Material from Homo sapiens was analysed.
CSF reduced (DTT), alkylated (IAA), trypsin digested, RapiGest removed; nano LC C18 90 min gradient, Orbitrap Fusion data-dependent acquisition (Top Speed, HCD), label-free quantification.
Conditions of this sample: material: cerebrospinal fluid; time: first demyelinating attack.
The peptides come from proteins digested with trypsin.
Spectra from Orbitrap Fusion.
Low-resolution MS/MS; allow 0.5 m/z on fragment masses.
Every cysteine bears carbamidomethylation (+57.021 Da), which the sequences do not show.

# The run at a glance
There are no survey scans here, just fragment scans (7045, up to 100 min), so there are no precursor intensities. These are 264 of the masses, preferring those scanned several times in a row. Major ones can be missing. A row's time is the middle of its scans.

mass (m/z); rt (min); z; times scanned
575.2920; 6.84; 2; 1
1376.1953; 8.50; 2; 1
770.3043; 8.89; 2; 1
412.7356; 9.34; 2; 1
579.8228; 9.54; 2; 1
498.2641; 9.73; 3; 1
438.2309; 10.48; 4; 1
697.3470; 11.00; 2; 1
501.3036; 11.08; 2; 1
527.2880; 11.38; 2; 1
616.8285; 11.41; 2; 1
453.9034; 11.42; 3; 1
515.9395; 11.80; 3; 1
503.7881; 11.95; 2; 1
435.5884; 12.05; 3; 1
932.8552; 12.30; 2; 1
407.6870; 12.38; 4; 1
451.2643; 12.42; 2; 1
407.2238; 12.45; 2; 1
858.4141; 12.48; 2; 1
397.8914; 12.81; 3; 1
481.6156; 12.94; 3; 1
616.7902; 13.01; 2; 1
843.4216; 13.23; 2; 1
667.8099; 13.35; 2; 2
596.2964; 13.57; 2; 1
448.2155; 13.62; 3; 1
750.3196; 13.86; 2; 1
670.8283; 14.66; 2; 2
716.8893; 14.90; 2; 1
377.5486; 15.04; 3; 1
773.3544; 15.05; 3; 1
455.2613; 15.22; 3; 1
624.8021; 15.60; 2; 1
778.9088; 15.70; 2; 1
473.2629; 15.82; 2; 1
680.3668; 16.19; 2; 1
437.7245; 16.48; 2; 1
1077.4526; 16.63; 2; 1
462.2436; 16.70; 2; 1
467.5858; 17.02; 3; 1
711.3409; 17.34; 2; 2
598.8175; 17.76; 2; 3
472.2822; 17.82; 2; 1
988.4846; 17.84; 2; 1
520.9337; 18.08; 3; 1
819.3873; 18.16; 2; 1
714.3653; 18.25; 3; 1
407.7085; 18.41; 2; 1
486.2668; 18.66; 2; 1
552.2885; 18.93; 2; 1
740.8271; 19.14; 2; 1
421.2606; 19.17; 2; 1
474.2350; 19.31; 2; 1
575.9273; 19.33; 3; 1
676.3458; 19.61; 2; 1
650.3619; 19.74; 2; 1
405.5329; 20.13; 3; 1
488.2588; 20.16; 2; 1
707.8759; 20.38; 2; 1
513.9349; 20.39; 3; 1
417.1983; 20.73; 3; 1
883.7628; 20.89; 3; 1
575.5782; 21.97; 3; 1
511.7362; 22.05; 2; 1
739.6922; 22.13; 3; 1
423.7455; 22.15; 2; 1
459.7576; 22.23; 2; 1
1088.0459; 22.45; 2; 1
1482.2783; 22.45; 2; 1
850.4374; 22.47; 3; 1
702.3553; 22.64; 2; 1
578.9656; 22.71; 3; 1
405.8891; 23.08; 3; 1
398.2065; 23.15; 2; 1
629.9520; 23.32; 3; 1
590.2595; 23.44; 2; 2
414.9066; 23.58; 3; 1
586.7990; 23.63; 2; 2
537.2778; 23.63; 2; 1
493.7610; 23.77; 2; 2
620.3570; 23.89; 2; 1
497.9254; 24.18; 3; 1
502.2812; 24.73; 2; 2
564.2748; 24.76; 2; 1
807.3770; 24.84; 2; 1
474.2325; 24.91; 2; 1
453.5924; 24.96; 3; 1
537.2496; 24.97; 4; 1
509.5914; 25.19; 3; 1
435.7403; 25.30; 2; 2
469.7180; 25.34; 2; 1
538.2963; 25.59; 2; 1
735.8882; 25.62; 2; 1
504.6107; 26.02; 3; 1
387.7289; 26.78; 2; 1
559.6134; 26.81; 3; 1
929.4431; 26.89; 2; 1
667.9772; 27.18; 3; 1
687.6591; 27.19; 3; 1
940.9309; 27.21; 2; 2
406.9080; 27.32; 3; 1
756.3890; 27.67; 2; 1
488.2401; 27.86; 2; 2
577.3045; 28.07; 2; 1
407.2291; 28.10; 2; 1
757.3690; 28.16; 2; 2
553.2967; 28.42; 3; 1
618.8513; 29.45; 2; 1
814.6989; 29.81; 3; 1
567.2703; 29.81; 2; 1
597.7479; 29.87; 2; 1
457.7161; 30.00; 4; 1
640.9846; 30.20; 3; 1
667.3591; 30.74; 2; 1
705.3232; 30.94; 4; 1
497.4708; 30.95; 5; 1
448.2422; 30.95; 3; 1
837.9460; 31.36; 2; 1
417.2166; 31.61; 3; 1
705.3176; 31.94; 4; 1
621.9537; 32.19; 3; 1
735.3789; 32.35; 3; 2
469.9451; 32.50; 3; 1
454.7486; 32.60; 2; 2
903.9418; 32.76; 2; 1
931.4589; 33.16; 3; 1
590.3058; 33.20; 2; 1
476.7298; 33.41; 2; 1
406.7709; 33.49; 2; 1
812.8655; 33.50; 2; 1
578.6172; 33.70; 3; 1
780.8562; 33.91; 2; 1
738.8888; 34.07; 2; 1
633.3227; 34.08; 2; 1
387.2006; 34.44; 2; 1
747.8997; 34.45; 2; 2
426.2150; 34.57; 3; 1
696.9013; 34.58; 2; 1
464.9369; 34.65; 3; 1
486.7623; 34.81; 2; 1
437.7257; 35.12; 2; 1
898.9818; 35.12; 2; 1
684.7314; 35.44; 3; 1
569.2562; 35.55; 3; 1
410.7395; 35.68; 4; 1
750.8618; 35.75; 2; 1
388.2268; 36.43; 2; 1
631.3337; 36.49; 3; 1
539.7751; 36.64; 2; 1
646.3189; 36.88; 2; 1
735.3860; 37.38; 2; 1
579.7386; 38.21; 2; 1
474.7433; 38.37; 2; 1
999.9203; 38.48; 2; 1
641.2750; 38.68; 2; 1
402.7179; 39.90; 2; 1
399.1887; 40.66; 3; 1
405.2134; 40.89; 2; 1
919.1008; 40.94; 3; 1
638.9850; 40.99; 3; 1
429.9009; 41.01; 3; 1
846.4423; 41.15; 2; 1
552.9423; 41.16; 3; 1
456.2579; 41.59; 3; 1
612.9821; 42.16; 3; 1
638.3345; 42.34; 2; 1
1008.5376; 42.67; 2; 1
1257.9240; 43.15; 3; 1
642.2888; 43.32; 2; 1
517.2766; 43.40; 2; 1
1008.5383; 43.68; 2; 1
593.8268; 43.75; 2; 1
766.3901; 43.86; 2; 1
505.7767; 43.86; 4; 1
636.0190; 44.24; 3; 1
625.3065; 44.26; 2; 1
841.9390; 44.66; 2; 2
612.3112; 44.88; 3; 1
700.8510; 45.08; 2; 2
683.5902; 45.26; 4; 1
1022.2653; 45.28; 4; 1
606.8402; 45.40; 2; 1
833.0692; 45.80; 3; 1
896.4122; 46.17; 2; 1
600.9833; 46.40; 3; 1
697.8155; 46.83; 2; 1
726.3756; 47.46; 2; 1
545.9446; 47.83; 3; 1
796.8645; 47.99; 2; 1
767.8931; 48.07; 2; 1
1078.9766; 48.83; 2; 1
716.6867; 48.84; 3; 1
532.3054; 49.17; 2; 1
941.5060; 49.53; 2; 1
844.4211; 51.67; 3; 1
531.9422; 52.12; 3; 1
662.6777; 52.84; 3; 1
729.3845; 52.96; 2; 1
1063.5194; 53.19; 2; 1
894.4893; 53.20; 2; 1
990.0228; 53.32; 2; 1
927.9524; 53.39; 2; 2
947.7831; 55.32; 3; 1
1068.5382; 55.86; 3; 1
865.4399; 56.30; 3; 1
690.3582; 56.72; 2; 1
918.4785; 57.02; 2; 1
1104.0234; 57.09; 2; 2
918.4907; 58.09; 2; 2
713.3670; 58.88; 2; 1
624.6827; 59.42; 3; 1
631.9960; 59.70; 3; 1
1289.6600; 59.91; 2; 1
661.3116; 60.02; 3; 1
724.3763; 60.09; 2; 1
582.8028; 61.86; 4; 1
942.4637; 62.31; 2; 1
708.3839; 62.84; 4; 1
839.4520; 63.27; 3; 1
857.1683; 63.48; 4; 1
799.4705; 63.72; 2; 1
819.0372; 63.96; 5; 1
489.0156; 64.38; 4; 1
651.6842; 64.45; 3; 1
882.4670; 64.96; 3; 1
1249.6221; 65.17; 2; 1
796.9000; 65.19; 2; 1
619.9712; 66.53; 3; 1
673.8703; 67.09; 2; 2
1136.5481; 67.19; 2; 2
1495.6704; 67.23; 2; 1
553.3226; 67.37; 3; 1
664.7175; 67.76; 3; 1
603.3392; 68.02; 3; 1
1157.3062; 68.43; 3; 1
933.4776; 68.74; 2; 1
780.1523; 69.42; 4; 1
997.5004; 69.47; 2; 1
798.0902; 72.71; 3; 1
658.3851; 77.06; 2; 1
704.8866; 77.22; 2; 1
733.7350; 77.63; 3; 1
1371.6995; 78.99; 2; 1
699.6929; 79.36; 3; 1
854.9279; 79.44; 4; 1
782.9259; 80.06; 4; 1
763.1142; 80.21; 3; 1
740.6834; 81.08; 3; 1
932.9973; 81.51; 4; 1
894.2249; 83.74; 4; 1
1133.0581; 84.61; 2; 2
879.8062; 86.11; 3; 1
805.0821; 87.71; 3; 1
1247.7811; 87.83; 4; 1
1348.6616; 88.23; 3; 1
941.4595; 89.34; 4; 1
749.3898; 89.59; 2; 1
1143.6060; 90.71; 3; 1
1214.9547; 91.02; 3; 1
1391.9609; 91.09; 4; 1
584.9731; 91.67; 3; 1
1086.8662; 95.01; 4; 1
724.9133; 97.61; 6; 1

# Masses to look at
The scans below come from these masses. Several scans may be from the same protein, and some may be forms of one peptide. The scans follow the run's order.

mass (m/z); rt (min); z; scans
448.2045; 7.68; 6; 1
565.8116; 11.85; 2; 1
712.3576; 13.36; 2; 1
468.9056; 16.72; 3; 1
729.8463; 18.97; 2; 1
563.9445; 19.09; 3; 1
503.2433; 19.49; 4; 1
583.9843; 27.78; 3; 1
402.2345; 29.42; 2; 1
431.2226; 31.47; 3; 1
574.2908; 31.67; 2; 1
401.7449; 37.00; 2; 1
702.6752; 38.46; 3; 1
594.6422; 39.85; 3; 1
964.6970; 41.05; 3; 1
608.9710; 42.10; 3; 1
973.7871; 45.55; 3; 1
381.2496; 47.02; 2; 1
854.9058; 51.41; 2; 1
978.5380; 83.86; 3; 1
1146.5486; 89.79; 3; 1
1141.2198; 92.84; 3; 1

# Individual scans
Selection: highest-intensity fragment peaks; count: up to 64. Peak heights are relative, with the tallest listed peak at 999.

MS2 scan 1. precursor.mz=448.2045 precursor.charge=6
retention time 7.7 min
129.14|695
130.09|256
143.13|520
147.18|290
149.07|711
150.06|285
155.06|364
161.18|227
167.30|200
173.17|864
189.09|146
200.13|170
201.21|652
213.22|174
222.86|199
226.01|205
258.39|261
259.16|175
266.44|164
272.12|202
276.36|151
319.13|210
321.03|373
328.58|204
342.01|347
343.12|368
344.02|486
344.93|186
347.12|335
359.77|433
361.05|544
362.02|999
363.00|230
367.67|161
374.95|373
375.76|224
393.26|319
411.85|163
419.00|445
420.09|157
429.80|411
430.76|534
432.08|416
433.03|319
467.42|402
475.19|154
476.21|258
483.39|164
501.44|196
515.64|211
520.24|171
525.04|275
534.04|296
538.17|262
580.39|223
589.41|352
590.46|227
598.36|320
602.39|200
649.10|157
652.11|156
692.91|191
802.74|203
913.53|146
Proposed peptide: AEAEENEKETAVSTEDDSHHKAEK (0.99)
Ions assigned: 129.14 y1-H2O, 147.18 y1, 173.17 a2, 201.21 b2, 272.12 b3, 347.12 y3, 419.00 y7++, 475.19 y4, 476.21 y8++, 515.64 b9++, 534.04 y9++, 598.36 y10++

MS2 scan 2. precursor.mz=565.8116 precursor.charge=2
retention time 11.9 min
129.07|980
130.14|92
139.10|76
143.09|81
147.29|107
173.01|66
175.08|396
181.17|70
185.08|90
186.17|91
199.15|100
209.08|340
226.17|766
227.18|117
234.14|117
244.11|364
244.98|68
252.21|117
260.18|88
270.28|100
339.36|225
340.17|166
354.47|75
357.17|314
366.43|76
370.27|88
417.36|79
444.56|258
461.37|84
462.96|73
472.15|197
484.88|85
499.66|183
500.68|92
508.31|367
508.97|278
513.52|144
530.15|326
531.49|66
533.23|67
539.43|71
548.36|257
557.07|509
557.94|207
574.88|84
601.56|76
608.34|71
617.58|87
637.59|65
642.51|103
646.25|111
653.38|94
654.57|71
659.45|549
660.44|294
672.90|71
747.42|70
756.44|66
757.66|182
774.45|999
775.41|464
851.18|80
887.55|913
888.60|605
Proposed peptide: N[Deamidated]KLDELNKR (0.99)
Ions assigned: 175.08 y1, 226.17 b2-H2O, 244.11 b2, 339.36 b3-H2O, 357.17 b3, 417.36 y3, 444.56 y7++, 472.15 b4, 508.31 y8++, 530.15 y4, 557.07 p-H2O++, 659.45 y5, 660.44 y5 iso1, 756.44 y6-H2O, 774.45 y6, 775.41 y6 iso1, 887.55 y7, 888.60 y7 iso1

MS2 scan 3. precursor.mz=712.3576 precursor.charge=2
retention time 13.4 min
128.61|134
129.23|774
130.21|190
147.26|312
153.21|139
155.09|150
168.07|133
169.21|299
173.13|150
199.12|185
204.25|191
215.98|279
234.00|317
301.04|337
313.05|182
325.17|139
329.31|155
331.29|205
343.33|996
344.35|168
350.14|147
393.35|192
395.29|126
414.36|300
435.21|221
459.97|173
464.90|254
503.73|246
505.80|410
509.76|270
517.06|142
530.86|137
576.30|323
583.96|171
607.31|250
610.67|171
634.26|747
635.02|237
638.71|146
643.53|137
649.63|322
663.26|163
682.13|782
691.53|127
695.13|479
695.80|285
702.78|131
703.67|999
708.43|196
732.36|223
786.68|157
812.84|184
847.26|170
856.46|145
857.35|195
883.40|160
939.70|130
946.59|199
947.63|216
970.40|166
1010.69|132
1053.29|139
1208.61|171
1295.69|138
Proposed peptide: KSPM[Oxidation]LCGQYPVK (0.99)
Ions assigned: 147.26 y1, 199.12 b2-NH3, 215.98 b2, 313.05 b3, 325.17 y3-H2O, 343.33 y3, 459.97 b4 or b8++, 634.26 y5, 691.53 y6, 703.67 p-H2O++, 1208.61 y10, 1295.69 y11

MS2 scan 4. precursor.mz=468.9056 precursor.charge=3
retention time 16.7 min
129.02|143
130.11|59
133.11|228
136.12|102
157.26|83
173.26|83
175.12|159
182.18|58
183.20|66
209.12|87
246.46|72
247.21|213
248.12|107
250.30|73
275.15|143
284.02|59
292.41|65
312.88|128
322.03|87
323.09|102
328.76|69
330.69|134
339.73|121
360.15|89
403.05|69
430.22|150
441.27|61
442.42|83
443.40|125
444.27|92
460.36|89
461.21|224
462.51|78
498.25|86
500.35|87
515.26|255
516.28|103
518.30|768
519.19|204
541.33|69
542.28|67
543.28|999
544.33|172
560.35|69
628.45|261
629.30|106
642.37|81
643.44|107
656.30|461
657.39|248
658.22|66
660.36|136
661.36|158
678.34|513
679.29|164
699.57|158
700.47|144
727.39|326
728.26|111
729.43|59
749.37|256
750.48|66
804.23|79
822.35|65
Proposed peptide: RSEGLLACGTNAR (0.99)
Ions assigned: 129.02 a1, 175.12 y1, 328.76 b6++, 339.73 y6++, 360.15 y3, 430.22 b4, 461.21 y4, 518.30 y5, 519.19 y5 iso1, 543.28 b5, 544.33 b5 iso1, 656.30 b6, 657.39 b6 iso1, 678.34 y6, 679.29 y6 iso1, 727.39 b7, 728.26 b7 iso1, 749.37 y7, 750.48 y7 iso1

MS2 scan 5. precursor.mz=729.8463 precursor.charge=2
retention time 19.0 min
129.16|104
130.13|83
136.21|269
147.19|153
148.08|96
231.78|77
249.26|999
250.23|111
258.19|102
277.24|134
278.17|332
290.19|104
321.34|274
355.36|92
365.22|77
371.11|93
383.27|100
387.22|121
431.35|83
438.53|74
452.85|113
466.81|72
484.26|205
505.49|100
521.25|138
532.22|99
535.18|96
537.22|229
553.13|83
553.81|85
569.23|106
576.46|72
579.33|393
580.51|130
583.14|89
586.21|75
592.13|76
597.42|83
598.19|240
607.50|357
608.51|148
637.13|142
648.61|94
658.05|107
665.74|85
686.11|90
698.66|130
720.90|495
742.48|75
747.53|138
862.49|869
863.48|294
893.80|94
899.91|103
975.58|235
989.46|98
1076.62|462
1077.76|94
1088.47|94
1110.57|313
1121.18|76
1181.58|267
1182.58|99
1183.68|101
Proposed peptide: SGTHTLPVESGDMK (0.99)
Ions assigned: 129.16 y1-H2O, 147.19 y1, 278.17 y2, 365.22 b4-H2O, 383.27 b4, 484.26 b5, 505.49 b10++, 537.22 y5, 579.33 b6-H2O, 580.51 b6-H2O iso1, 597.42 b6, 607.50 y11++, 658.05 y12++, 720.90 p-H2O++, 862.49 y8, 863.48 y8 iso1, 975.58 y9, 1076.62 y10, 1077.76 y10 iso1, 1181.58 b12, 1182.58 b12 iso1

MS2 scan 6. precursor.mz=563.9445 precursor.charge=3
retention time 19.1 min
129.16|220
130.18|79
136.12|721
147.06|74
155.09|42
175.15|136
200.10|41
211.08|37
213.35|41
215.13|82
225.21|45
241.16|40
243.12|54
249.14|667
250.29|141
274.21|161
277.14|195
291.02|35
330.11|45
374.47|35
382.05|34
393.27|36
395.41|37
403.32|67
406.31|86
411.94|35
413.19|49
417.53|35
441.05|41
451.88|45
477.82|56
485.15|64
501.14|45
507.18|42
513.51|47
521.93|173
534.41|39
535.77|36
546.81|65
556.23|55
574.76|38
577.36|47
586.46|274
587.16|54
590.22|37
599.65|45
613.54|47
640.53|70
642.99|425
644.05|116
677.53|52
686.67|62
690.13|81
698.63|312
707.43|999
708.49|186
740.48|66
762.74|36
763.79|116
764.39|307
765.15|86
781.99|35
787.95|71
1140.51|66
Proposed peptide: YLELESSGHRN[Deamidated]EVR (0.90)
Ions assigned: 136.12 imm(Y), 175.15 y1, 249.14 a2, 274.21 y2, 277.14 b2, 403.32 y3, 406.31 b3 or y6++, 521.93 y9++, 586.46 y10++, 642.99 y11++, 707.43 y12++, 763.79 y13++

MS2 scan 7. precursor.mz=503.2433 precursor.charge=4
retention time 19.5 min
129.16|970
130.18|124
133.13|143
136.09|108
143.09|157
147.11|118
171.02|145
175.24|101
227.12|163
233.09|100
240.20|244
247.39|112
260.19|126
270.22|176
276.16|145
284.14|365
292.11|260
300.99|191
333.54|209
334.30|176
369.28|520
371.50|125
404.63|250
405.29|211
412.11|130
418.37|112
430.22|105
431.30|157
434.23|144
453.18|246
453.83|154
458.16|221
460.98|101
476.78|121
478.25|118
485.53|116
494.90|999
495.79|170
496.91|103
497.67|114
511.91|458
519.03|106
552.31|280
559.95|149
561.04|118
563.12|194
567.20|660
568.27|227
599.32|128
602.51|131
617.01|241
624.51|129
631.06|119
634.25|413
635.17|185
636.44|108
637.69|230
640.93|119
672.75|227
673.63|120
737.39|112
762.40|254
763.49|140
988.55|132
Proposed peptide: TDCLSLPSFENAIPMGEK as its M+1 isotope (0.30); GEPGMHGAPGPMGPKGPP[Oxidation]GHK as its M+1 isotope (0.20); GEPGMHGAPGPM[Oxidation]GPKGPPGHK as its M+1 isotope (0.05)
Ions assigned (best match): 129.16 y1-H2O, 147.11 y1, 276.16 y2, 494.90 y9++, 988.55 y9

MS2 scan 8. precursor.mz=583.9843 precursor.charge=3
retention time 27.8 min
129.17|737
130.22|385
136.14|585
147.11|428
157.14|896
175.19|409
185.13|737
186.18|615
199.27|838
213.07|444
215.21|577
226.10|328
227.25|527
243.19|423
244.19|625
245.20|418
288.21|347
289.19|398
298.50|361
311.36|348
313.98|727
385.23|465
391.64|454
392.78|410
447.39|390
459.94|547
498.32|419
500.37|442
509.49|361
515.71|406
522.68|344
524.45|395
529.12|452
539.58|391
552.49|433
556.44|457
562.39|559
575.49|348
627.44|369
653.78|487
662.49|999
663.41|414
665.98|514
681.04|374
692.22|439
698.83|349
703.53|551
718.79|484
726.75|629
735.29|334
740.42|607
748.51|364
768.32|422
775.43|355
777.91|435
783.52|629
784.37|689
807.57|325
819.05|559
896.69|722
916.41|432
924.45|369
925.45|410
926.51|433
Proposed peptide: LALEAEKVQAAHQWR (0.99)
Ions assigned: 157.14 a2 or y1-H2O, 175.19 y1, 185.13 b2, 498.32 b5 or y8++, 562.39 y9++, 662.49 y11++, 726.75 y12++, 768.32 y6, 783.52 y13++, 819.05 y14++

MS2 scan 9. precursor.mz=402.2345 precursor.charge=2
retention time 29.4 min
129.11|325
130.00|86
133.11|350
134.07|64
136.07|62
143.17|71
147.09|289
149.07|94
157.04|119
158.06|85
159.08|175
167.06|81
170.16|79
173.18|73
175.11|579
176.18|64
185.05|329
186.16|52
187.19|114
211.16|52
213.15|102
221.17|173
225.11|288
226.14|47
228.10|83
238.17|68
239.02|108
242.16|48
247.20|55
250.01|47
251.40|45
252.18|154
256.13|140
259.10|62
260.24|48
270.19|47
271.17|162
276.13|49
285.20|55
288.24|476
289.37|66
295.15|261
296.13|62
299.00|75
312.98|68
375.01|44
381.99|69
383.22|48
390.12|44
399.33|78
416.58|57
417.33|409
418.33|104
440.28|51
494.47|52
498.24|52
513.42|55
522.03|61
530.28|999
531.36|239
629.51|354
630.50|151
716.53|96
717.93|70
Proposed peptide: SSVLQ[Deamidated]LR (0.60); SSVEILR (0.40)
More than one sequence is compatible with the scan.
Ions assigned (best match): 147.09 a2, 157.04 b2-H2O, 175.11 b2 or y1, 256.13 b3-H2O, 271.17 y2-NH3, 288.24 y2, 399.33 y3-H2O, 417.33 y3, 418.33 y3 iso1, 498.24 b5-H2O, 513.42 y4-NH3, 530.28 y4, 531.36 y4 iso1, 629.51 y5, 630.50 y5 iso1, 716.53 y6

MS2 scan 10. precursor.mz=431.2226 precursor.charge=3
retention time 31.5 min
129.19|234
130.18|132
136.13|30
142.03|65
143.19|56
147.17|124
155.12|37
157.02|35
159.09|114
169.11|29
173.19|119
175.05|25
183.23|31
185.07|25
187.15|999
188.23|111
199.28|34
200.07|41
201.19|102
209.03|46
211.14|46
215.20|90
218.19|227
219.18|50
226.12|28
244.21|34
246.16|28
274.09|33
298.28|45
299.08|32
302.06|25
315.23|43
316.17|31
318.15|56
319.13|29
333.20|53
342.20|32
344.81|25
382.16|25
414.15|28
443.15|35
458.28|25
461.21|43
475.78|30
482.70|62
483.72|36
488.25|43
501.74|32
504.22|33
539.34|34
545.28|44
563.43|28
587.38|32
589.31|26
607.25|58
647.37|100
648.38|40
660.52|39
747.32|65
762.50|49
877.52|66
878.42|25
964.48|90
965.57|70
Proposed peptide: TILSDDWKDAK (0.90); DAMNLSGRRGSK (0.05)
More than one sequence is compatible with the scan.
Ions assigned (best match): 129.19 y1-H2O, 147.17 y1, 159.09 imm(W), 187.15 a2, 201.19 y2-NH3, 215.20 b2, 218.19 y2, 333.20 y3, 539.34 y9++, 647.37 y5, 648.38 y5 iso1, 762.50 y6, 877.52 y7, 878.42 y7 iso1, 964.48 y8, 965.57 y8 iso1

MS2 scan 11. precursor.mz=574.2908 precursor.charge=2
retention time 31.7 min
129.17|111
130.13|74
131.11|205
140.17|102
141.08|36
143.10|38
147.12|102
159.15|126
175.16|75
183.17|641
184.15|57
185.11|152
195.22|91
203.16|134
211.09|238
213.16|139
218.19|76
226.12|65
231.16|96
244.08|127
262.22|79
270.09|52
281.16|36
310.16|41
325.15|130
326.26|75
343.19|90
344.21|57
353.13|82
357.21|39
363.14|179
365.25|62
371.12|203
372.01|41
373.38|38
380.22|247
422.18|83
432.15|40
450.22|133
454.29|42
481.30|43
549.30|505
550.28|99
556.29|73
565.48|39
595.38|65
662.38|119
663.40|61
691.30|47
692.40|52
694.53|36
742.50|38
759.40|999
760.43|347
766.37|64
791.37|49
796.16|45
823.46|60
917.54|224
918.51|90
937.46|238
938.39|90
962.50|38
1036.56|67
Proposed peptide: ETGTPIWTSR (0.99)
Ions assigned: 159.15 imm(W), 175.16 y1, 203.16 a2, 213.16 b2-H2O, 231.16 b2, 244.08 y2-H2O, 262.22 y2, 270.09 b3-H2O, 363.14 y3, 371.12 b4-H2O, 372.01 b4-H2O iso1, 380.22 y6++, 450.22 y8-H2O++, 549.30 y4, 550.28 y4 iso1, 565.48 p-H2O++, 662.38 y5, 663.40 y5 iso1, 742.50 y6-NH3, 759.40 y6, 760.43 y6 iso1, 917.54 y8, 918.51 y8 iso1

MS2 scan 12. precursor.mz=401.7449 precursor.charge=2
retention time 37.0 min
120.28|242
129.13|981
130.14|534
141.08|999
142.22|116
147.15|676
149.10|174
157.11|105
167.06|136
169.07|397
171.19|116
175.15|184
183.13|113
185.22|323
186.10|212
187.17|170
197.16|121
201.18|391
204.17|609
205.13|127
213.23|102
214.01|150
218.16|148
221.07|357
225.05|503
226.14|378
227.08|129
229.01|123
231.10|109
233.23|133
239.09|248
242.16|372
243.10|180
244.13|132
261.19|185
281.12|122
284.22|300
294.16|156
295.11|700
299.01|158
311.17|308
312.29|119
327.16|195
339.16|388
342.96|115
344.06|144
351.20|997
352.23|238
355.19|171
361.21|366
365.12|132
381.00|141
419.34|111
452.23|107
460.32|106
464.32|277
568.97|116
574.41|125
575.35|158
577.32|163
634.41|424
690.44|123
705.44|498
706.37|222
Proposed peptide: PAGLIFGK (0.99)
Ions assigned: 129.13 y1-H2O, 141.08 a2, 147.15 y1, 169.07 b2, 204.17 y2, 339.16 b4, 351.20 y3, 352.23 y3 iso1, 452.23 b5, 464.32 y4, 577.32 y5, 634.41 y6, 705.44 y7, 706.37 y7 iso1

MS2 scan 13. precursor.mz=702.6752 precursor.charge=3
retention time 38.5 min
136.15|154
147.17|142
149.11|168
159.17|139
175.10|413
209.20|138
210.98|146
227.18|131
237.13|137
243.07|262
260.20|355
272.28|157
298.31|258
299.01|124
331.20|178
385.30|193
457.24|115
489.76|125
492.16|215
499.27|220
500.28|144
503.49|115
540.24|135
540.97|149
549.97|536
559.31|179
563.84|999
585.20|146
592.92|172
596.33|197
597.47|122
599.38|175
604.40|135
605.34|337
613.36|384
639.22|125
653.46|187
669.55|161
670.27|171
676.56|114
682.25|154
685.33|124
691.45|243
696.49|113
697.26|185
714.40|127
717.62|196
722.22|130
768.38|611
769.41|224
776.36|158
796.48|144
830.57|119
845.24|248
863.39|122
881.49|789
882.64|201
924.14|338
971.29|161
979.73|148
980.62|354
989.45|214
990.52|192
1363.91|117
Proposed peptide: MQASHGETFHVLYLTTDR (0.99)
Ions assigned: 136.15 imm(Y), 175.10 y1, 243.07 b2-NH3, 260.20 b2, 331.20 b3, 492.16 y4, 499.27 y12+++, 559.31 y9++, 563.84 b10++ or y14+++, 592.92 y15+++, 604.40 b11-H2O++, 605.34 y5, 613.36 b11++, 768.38 y6, 769.41 y6 iso1, 776.36 y13++, 845.24 y14++, 881.49 y7, 882.64 y7 iso1, 924.14 y16++, 980.62 y8, 989.45 b9

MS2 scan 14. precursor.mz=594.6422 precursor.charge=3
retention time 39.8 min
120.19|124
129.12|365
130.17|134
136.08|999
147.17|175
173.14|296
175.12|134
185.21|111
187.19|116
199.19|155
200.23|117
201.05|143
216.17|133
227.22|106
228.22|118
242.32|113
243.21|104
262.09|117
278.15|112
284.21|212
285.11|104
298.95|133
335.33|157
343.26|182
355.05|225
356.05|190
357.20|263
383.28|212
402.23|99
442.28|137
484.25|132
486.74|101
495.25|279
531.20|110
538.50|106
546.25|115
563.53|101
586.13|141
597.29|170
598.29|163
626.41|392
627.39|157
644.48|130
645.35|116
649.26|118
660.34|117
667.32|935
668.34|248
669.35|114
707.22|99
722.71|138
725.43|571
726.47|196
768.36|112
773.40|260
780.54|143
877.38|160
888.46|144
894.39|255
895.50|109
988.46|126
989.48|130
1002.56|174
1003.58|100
Proposed peptide: KLTPGEVYNLATCSTK (0.99)
Ions assigned: 129.12 y1-H2O, 136.08 imm(Y), 147.17 y1, 335.33 y3, 343.26 b3, 495.25 y4, 626.41 b6, 627.39 b6 iso1, 644.48 b12++, 667.32 y6, 668.34 y6 iso1, 725.43 b7, 726.47 b7 iso1, 780.54 y7, 888.46 b8, 894.39 y8, 895.50 y8 iso1, 1002.56 b9, 1003.58 b9 iso1

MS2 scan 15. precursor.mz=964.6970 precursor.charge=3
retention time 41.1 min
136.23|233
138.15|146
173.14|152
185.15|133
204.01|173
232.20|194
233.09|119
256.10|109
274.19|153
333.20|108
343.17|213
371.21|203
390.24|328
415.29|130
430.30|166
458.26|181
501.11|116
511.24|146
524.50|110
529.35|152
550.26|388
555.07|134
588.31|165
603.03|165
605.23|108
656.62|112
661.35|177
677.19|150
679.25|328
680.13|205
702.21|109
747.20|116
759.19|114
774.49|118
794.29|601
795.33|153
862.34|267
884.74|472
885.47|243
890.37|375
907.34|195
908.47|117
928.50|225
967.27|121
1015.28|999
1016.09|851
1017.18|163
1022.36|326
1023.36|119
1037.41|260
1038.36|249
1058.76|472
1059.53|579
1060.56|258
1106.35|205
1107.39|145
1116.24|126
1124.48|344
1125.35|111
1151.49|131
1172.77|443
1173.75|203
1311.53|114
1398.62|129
Proposed peptide: DGYHDNGMFSPSGESCEDIDECGTGR (0.99)
Ions assigned: 136.23 imm(Y), 173.14 b2, 232.20 y2, 333.20 y3, 390.24 y4, 550.26 y5, 588.31 b5, 661.35 y6-H2O, 679.25 y6, 702.21 b6, 759.19 b7, 794.29 y7, 795.33 y7 iso1, 862.34 a8 or b16-H2O++, 884.74 y16++, 890.37 b8, 907.34 y8, 908.47 y8 iso1, 928.50 y17++, 1022.36 y9, 1023.36 y9 iso1, 1037.41 b9, 1106.35 b10-H2O, 1124.48 b10, 1125.35 b10 iso1, 1151.49 y10, 1311.53 y11, 1398.62 y12

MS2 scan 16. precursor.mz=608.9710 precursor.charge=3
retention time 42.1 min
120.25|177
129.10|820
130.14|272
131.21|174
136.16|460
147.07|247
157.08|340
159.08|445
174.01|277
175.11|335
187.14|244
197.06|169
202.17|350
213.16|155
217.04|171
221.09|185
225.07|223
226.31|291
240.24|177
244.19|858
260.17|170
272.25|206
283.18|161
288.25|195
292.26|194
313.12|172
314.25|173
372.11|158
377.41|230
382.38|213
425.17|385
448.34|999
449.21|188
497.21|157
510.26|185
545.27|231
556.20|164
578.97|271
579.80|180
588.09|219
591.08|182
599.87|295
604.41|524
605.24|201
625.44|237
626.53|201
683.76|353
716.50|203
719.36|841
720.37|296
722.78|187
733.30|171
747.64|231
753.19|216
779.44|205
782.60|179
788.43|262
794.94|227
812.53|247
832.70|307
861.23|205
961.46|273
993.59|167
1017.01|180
Proposed peptide: NSEELYKEIDGVATTR (0.99)
Ions assigned: 136.16 imm(Y), 157.08 y1-H2O, 175.11 y1, 202.17 b2, 313.12 b3-H2O, 314.25 b3-NH3, 377.41 y3, 448.34 y4, 449.21 y4 iso1, 497.21 b8++, 556.20 b5-NH3, 604.41 y6, 605.24 y6 iso1, 683.76 y12++, 719.36 y7, 720.37 y7 iso1, 812.53 y14++, 832.70 y8, 961.46 y9, 993.59 b8

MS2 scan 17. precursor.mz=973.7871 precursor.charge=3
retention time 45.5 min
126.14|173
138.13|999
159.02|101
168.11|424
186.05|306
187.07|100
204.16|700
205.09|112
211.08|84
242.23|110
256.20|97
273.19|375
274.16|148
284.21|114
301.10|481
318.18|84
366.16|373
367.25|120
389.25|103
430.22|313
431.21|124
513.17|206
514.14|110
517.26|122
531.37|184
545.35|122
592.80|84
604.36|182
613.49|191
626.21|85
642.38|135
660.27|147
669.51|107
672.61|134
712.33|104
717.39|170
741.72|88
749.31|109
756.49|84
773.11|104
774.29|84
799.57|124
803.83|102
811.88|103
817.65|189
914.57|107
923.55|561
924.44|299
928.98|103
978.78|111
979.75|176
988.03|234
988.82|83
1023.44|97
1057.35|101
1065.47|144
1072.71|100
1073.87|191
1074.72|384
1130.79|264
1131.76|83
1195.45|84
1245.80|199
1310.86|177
Proposed peptide: NWETEITAQPDGGKTENCAVLSGAANGK as its M+1 isotope (0.90)
Ions assigned: 159.02 imm(W), 204.16 y2, 273.19 a2, 301.10 b2, 318.18 y3, 389.25 y4, 430.22 b3, 431.21 b3 iso1, 513.17 b4-H2O, 517.26 y6, 531.37 b4, 545.35 y17+++, 604.36 y7, 642.38 b5-H2O, 660.27 b5, 717.39 y8, 817.65 y17++, 923.55 y19++, 1073.87 y22++

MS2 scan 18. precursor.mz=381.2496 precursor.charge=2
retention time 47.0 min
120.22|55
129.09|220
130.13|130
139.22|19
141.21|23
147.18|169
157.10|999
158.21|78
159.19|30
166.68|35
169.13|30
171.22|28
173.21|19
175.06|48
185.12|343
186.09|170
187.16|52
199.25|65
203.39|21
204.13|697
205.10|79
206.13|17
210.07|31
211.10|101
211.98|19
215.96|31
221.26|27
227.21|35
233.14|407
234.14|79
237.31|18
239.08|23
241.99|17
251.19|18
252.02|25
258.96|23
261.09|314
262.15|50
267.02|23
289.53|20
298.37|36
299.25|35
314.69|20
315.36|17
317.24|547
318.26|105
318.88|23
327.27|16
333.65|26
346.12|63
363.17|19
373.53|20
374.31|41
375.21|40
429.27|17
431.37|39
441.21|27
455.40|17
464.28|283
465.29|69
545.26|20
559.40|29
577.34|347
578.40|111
Proposed peptide: ALLFIGK (0.99)
Ions assigned: 129.09 y1-H2O, 147.18 y1, 157.10 a2, 185.12 b2, 204.13 y2, 233.14 y4++, 317.24 y3, 464.28 y4, 465.29 y4 iso1, 577.34 y5, 578.40 y5 iso1

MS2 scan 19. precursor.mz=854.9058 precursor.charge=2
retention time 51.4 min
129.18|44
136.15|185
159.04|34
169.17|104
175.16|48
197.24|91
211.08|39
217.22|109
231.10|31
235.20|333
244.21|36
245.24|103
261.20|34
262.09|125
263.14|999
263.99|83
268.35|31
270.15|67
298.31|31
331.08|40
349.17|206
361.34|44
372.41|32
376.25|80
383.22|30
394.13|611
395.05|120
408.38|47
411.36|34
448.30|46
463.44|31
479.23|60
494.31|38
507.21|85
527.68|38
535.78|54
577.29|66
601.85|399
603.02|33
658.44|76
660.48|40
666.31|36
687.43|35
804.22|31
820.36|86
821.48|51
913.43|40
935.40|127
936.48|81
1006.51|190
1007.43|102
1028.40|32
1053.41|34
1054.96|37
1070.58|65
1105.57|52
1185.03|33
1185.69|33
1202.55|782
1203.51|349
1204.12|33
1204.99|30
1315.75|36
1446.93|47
Proposed peptide: QDGETGDGAKENIVYL (0.90)
Ions assigned: 136.15 imm(Y), 244.21 b2, 376.25 y3-H2O, 394.13 y3, 395.05 y3 iso1, 507.21 y4, 601.85 b12++, 1006.51 y9, 1007.43 y9 iso1, 1070.58 b11-H2O, 1202.55 b12, 1203.51 b12 iso1

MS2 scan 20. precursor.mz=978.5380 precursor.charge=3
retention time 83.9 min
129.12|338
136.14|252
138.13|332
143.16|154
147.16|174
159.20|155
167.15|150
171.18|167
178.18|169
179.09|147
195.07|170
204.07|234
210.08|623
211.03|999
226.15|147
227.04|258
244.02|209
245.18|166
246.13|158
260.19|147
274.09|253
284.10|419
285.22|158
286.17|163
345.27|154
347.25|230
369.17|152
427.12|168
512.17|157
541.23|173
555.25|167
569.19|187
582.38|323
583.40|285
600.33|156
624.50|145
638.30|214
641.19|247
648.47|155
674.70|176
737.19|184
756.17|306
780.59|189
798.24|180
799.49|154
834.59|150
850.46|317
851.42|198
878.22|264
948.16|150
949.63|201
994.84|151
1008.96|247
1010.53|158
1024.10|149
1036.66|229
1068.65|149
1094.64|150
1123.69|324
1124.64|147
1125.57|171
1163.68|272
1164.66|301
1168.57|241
Proposed peptide: AVDQSVLLMKPEAELSVSSVYNLLTVK (0.90)
Ions assigned: 129.12 y1-H2O, 136.14 imm(Y), 143.16 a2, 147.16 y1, 171.18 b2, 286.17 b3, 347.25 y3, 582.38 b6-H2O, 600.33 b6, 756.17 b14++, 850.46 y7, 851.42 y7 iso1, 949.63 y8, 1036.66 y9, 1068.65 b10-NH3, 1123.69 y10, 1124.64 y10 iso1, 1164.66 b11-H2O

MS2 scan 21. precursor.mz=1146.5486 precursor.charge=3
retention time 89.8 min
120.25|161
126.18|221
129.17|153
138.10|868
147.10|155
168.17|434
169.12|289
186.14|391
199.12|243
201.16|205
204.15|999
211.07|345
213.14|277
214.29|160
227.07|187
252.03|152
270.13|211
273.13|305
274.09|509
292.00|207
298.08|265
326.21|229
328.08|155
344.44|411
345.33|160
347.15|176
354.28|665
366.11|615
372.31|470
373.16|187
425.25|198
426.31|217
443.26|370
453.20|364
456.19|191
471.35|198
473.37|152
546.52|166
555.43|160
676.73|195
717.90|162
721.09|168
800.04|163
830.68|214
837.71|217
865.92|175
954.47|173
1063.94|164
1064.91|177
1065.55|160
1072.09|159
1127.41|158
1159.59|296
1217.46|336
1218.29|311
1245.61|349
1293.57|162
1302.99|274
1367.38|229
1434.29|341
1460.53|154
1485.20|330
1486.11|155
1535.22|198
Proposed peptide: GTGGVVTDFDGDGMLDLILSHGESM[Oxidation]AQPLSVFR (0.85)
Ions assigned: 120.25 imm(F), 211.07 y3++, 273.13 b4, 372.31 b5, 453.20 b6-H2O, 471.35 b6, 830.68 y23+++, 1064.91 y19++, 1245.61 y23++, 1293.57 y24-H2O++, 1302.99 y24++, 1367.38 y25-H2O++

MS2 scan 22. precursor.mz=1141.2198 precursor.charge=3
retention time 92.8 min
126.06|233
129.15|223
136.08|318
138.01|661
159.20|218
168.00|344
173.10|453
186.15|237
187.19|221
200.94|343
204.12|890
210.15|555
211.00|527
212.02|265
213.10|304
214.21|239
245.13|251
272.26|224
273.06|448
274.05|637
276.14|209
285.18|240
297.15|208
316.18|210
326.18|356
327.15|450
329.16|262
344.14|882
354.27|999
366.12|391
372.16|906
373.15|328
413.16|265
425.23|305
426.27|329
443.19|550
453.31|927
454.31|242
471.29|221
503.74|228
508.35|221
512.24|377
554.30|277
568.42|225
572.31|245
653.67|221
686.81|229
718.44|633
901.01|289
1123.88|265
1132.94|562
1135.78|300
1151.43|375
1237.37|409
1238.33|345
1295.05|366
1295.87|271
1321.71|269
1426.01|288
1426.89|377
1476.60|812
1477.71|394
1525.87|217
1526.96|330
Against scan 21, this peptide measures about 15.99 Da lighter. The peaks in common include scan 21's b4, b5 and b6. Shifted by that mass, divided by the ion's charge: scan 21's y23++ to 1237.37, y24++ to 1295.05.
Proposed peptide: GTGGVVTDFDGDGMLDLILSHGESMAQPLSVFR (0.90)
Ions assigned: 159.20 b2, 245.13 a4, 273.06 b4, 372.16 b5, 373.15 b5 iso1, 453.31 b6-H2O, 454.31 b6-H2O iso1, 471.29 b6, 503.74 b11++, 508.35 y4, 554.30 b7-H2O, 568.42 y10++, 572.31 b7, 718.44 y6, 1151.43 y21++, 1237.37 y23++, 1295.05 y24++, 1321.71 y12, 1426.01 y26++, 1476.60 y27++, 1525.87 y28++

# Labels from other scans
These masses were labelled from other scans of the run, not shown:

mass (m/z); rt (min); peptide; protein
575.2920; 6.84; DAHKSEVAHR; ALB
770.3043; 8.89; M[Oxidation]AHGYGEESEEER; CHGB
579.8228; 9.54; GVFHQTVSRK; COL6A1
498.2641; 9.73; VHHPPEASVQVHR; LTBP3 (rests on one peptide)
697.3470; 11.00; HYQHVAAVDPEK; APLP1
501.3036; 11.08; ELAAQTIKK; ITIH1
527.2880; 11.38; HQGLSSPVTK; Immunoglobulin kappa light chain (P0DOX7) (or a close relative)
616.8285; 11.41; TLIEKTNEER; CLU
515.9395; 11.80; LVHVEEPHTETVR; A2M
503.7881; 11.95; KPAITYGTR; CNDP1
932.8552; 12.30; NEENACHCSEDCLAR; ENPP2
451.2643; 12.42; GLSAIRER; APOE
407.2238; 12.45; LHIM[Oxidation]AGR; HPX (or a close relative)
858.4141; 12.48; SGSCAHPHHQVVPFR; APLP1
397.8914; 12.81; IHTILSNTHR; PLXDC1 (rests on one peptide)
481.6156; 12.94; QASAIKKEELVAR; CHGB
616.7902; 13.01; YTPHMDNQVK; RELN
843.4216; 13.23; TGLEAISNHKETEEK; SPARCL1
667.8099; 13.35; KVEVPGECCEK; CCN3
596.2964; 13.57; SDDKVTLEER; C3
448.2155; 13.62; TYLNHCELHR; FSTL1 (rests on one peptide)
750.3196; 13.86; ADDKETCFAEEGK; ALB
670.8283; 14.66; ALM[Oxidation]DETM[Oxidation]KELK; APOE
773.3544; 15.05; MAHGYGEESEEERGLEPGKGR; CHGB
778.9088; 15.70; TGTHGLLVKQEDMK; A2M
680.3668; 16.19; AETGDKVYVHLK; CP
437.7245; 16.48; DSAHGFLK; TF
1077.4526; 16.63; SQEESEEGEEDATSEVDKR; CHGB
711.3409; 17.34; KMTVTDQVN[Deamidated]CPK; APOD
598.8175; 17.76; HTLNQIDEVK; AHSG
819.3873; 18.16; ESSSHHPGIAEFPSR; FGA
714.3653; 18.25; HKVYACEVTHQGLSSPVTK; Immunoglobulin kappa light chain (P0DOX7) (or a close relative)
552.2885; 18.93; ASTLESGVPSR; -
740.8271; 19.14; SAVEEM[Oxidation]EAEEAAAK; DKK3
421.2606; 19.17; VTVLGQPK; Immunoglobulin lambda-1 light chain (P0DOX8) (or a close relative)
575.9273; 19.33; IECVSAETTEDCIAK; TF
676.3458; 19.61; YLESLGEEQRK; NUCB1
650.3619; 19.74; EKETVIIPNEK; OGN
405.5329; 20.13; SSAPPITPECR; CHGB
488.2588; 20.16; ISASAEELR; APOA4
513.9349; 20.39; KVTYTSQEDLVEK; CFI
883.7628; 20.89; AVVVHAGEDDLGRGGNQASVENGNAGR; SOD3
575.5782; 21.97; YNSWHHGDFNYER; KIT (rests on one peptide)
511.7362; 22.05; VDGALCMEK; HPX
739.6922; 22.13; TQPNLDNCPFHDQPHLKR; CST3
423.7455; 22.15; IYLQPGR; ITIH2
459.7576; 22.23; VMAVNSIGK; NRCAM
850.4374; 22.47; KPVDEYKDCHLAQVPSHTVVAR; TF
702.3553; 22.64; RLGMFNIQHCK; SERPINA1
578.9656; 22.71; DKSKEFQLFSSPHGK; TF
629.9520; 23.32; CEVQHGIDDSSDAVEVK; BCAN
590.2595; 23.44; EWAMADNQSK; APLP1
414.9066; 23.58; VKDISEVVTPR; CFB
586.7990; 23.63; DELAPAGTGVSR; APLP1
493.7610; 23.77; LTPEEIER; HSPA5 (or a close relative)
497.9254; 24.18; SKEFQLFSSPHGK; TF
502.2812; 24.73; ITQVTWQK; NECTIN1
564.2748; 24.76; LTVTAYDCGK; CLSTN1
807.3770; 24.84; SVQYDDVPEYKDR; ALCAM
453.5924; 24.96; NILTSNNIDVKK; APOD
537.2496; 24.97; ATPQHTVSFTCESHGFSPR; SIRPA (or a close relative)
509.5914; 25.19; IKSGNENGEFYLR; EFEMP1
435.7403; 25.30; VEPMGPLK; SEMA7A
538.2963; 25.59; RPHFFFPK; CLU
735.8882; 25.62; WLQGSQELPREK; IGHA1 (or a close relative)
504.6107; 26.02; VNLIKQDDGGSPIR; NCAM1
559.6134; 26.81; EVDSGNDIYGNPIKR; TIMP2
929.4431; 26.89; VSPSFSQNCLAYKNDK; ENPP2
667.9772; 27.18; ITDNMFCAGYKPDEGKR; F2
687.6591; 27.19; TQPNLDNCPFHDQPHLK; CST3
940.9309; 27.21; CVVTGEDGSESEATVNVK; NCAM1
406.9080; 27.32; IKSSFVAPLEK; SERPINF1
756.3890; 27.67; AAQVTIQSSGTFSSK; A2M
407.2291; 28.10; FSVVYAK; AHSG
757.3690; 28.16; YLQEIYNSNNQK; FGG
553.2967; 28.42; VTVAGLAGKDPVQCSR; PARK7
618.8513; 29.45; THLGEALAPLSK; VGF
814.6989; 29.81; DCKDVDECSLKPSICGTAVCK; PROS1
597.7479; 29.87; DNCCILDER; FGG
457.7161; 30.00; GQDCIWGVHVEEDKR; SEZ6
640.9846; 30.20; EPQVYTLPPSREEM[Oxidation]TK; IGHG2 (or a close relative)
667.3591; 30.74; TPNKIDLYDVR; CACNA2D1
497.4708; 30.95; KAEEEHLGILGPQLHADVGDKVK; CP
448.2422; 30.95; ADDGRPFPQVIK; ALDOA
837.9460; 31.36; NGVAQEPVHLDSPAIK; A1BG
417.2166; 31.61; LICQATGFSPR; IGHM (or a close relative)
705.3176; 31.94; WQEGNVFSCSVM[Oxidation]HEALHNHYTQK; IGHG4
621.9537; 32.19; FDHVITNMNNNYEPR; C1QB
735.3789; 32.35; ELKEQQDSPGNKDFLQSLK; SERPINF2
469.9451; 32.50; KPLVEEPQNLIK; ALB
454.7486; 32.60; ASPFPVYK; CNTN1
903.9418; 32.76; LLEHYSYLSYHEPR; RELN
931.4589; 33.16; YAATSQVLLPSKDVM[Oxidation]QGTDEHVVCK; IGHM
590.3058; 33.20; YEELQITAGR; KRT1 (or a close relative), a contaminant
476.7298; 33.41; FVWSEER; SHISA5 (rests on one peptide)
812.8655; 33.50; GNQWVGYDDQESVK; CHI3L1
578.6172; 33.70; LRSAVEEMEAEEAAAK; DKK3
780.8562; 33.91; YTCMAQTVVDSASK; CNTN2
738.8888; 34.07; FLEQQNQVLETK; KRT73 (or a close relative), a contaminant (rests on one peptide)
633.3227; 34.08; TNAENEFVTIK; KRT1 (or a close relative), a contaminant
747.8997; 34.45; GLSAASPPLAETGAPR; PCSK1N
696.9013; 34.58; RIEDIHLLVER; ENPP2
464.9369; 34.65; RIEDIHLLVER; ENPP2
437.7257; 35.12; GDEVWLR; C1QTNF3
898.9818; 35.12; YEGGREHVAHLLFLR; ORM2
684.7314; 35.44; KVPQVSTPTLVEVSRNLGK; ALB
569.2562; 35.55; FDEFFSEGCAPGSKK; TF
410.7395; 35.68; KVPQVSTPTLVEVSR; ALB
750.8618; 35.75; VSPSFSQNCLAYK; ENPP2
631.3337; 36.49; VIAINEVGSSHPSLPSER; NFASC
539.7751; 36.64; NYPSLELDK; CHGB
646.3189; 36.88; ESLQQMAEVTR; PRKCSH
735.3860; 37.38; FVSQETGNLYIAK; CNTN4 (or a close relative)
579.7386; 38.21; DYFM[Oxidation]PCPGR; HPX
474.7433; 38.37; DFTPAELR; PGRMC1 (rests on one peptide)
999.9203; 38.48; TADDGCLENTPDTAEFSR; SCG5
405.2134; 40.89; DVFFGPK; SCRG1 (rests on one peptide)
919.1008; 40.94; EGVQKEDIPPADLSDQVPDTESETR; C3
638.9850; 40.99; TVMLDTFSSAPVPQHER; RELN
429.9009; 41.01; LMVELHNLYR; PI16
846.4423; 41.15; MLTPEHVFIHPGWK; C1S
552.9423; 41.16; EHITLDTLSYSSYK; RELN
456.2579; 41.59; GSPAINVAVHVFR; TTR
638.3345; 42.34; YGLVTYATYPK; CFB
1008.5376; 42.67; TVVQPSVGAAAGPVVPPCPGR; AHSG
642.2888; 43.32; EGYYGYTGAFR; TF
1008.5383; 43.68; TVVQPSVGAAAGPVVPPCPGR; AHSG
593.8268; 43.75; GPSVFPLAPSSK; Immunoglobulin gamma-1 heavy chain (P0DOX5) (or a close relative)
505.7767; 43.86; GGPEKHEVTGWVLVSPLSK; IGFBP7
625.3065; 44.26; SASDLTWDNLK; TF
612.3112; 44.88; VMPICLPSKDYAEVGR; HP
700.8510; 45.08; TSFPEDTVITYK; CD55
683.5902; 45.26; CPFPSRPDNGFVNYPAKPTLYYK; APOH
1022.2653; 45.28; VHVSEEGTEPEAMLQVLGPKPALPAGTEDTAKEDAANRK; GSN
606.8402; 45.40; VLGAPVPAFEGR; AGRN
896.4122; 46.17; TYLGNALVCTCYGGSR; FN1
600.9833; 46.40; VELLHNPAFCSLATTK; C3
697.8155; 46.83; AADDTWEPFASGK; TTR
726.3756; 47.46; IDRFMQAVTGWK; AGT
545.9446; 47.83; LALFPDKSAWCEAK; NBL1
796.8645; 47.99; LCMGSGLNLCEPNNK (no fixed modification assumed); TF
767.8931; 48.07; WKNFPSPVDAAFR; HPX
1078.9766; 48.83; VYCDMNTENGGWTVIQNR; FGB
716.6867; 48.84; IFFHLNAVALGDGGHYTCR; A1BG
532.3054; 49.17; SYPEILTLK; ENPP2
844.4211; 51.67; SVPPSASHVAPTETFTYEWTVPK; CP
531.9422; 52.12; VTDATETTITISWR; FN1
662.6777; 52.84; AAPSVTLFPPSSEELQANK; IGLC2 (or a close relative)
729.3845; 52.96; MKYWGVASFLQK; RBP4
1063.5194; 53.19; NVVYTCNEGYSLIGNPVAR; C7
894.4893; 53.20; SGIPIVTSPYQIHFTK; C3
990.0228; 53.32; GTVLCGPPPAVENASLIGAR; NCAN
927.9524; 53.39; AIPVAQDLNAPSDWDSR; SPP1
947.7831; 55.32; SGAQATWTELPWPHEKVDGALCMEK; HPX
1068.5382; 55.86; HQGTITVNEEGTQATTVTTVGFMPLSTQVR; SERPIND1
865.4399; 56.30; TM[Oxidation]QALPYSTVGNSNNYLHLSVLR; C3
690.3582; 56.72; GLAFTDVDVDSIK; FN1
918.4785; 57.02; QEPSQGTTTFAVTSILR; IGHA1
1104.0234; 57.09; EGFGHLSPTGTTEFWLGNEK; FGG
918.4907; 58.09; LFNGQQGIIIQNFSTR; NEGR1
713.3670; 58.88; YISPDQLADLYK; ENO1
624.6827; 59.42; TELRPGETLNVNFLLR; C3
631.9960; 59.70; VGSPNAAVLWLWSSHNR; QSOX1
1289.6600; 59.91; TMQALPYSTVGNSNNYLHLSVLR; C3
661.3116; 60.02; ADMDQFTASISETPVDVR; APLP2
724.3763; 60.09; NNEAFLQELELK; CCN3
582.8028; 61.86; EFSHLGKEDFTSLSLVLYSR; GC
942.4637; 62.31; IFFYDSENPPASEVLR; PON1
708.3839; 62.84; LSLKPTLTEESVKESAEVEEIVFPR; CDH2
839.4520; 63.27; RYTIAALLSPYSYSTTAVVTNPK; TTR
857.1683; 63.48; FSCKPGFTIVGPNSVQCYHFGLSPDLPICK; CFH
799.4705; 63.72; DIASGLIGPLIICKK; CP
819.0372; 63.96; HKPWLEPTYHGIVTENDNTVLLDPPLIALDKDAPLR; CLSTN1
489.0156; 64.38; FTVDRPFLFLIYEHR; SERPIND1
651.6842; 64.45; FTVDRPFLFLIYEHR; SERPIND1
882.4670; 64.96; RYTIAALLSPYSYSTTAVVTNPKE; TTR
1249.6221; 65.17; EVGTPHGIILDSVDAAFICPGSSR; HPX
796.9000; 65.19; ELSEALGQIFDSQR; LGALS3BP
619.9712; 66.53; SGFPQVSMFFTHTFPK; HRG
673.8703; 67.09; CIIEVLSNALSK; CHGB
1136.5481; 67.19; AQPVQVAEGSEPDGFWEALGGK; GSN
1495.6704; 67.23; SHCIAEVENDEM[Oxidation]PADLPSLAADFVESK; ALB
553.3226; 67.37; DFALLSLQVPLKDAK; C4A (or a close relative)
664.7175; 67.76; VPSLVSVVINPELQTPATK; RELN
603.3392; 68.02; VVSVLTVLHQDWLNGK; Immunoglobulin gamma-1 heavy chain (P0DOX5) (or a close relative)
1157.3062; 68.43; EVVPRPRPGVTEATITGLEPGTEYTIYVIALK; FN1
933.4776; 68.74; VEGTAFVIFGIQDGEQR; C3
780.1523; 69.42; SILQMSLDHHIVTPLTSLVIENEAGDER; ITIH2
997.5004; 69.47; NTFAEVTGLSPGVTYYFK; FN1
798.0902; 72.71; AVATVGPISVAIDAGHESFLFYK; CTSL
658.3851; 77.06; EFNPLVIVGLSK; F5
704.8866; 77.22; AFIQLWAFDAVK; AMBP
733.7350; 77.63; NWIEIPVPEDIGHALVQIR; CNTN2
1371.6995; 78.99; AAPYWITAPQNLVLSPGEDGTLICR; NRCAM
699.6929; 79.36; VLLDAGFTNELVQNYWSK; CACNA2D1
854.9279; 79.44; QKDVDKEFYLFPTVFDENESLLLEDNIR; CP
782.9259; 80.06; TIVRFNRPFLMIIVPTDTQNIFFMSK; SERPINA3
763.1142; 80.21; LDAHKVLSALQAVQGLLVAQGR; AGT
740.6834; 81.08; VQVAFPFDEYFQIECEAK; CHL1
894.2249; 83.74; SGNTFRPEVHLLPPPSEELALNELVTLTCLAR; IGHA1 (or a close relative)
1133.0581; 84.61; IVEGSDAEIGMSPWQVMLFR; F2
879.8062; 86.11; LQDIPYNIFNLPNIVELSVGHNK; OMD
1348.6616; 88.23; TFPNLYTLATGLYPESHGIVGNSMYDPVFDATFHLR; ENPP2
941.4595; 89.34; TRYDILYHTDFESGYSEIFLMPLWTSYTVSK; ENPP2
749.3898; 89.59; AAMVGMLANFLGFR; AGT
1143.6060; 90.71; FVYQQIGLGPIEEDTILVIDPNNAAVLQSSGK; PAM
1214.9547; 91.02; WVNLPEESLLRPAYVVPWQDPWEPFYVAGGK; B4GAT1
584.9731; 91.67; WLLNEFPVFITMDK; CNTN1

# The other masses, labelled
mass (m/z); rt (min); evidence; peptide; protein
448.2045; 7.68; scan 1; AEAEENEKETAVSTEDDSHHKAEK; SPARCL1
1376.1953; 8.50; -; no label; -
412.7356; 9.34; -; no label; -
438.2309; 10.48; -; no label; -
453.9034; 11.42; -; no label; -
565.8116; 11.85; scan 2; N[Deamidated]KLDELNKR; ENPP2
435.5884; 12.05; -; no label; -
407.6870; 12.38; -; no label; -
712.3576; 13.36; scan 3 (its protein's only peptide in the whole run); KSPM[Oxidation]LCGQYPVK; NFAT5 (rests on one peptide)
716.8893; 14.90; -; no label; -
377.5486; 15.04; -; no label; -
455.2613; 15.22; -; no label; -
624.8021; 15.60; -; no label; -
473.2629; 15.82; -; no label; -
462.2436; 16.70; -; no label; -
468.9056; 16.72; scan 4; RSEGLLACGTNAR; SEMA7A
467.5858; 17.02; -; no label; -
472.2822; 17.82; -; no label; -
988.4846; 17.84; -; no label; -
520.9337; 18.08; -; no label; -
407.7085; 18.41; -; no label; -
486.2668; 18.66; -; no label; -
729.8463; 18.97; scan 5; SGTHTLPVESGDMK; PZP
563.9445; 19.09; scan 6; YLELESSGHRN[Deamidated]EVR; NELL2
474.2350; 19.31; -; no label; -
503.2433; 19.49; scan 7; TDCLSLPSFENAIPMGEK as its M+1 isotope (only a guess); CFH, if the peptide is right
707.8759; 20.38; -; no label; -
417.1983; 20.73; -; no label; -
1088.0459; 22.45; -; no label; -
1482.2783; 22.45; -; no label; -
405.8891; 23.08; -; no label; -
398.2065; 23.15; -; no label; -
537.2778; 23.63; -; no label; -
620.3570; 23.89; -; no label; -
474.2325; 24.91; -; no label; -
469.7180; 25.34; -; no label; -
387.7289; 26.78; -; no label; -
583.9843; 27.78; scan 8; LALEAEKVQAAHQWR; CACNA2D1
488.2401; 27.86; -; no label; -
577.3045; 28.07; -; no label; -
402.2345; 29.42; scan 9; SSVLQ[Deamidated]LR (uncertain); NPTX1, if the peptide is right
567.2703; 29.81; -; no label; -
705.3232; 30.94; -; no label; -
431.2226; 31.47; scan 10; TILSDDWKDAK; CNTN1
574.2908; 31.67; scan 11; ETGTPIWTSR; SEZ6L
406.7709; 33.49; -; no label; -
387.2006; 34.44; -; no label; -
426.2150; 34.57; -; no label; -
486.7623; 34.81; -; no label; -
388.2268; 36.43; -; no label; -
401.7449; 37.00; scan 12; PAGLIFGK; SEZ6L
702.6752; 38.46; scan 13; MQASHGETFHVLYLTTDR; SEMA7A
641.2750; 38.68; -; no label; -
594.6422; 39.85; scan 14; KLTPGEVYNLATCSTK; NPTX1
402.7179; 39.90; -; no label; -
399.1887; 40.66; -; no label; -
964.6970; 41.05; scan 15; DGYHDNGMFSPSGESCEDIDECGTGR; NELL2
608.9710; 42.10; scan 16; NSEELYKEIDGVATTR; PTPRD
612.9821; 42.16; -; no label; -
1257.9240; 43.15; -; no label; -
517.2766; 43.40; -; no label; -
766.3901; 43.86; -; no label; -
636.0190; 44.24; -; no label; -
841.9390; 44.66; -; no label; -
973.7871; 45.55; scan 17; NWETEITAQPDGGKTENCAVLSGAANGK as its M+1 isotope; CLEC3B
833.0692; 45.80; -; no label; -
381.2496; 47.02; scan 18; ALLFIGK; SERPINF1
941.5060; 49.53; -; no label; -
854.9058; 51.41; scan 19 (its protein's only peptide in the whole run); QDGETGDGAKENIVYL; ARHGEF28 (rests on one peptide)
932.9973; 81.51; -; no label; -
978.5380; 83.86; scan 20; AVDQSVLLMKPEAELSVSSVYNLLTVK; PZP
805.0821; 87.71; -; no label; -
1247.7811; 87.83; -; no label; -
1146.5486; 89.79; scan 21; GTGGVVTDFDGDGMLDLILSHGESM[Oxidation]AQPLSVFR; CRTAC1
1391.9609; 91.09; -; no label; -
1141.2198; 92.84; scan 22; GTGGVVTDFDGDGMLDLILSHGESMAQPLSVFR; CRTAC1
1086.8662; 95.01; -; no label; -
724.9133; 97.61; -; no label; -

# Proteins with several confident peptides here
- Scans 4 and 13: 2 peptides of Semaphorin-7A (SEMA7A, O75326). These scans cover residues 136-148 and 416-433 of its 666 residues.
- Scans 5 and 20: 2 peptides of Pregnancy zone protein (PZP, P20742). These scans cover residues 504-517 and 595-621 of its 1482 residues.
- Scans 6 and 15: 2 peptides of Protein kinase C-binding protein NELL2 (NELL2, Q99435). These scans cover residues 113-126 and 585-610 of its 816 residues.
- Scans 11 and 12: 2 peptides of Seizure 6-like protein (SEZ6L, Q9BYH1). These scans cover residues 721-728 and 852-861 of its 1024 residues.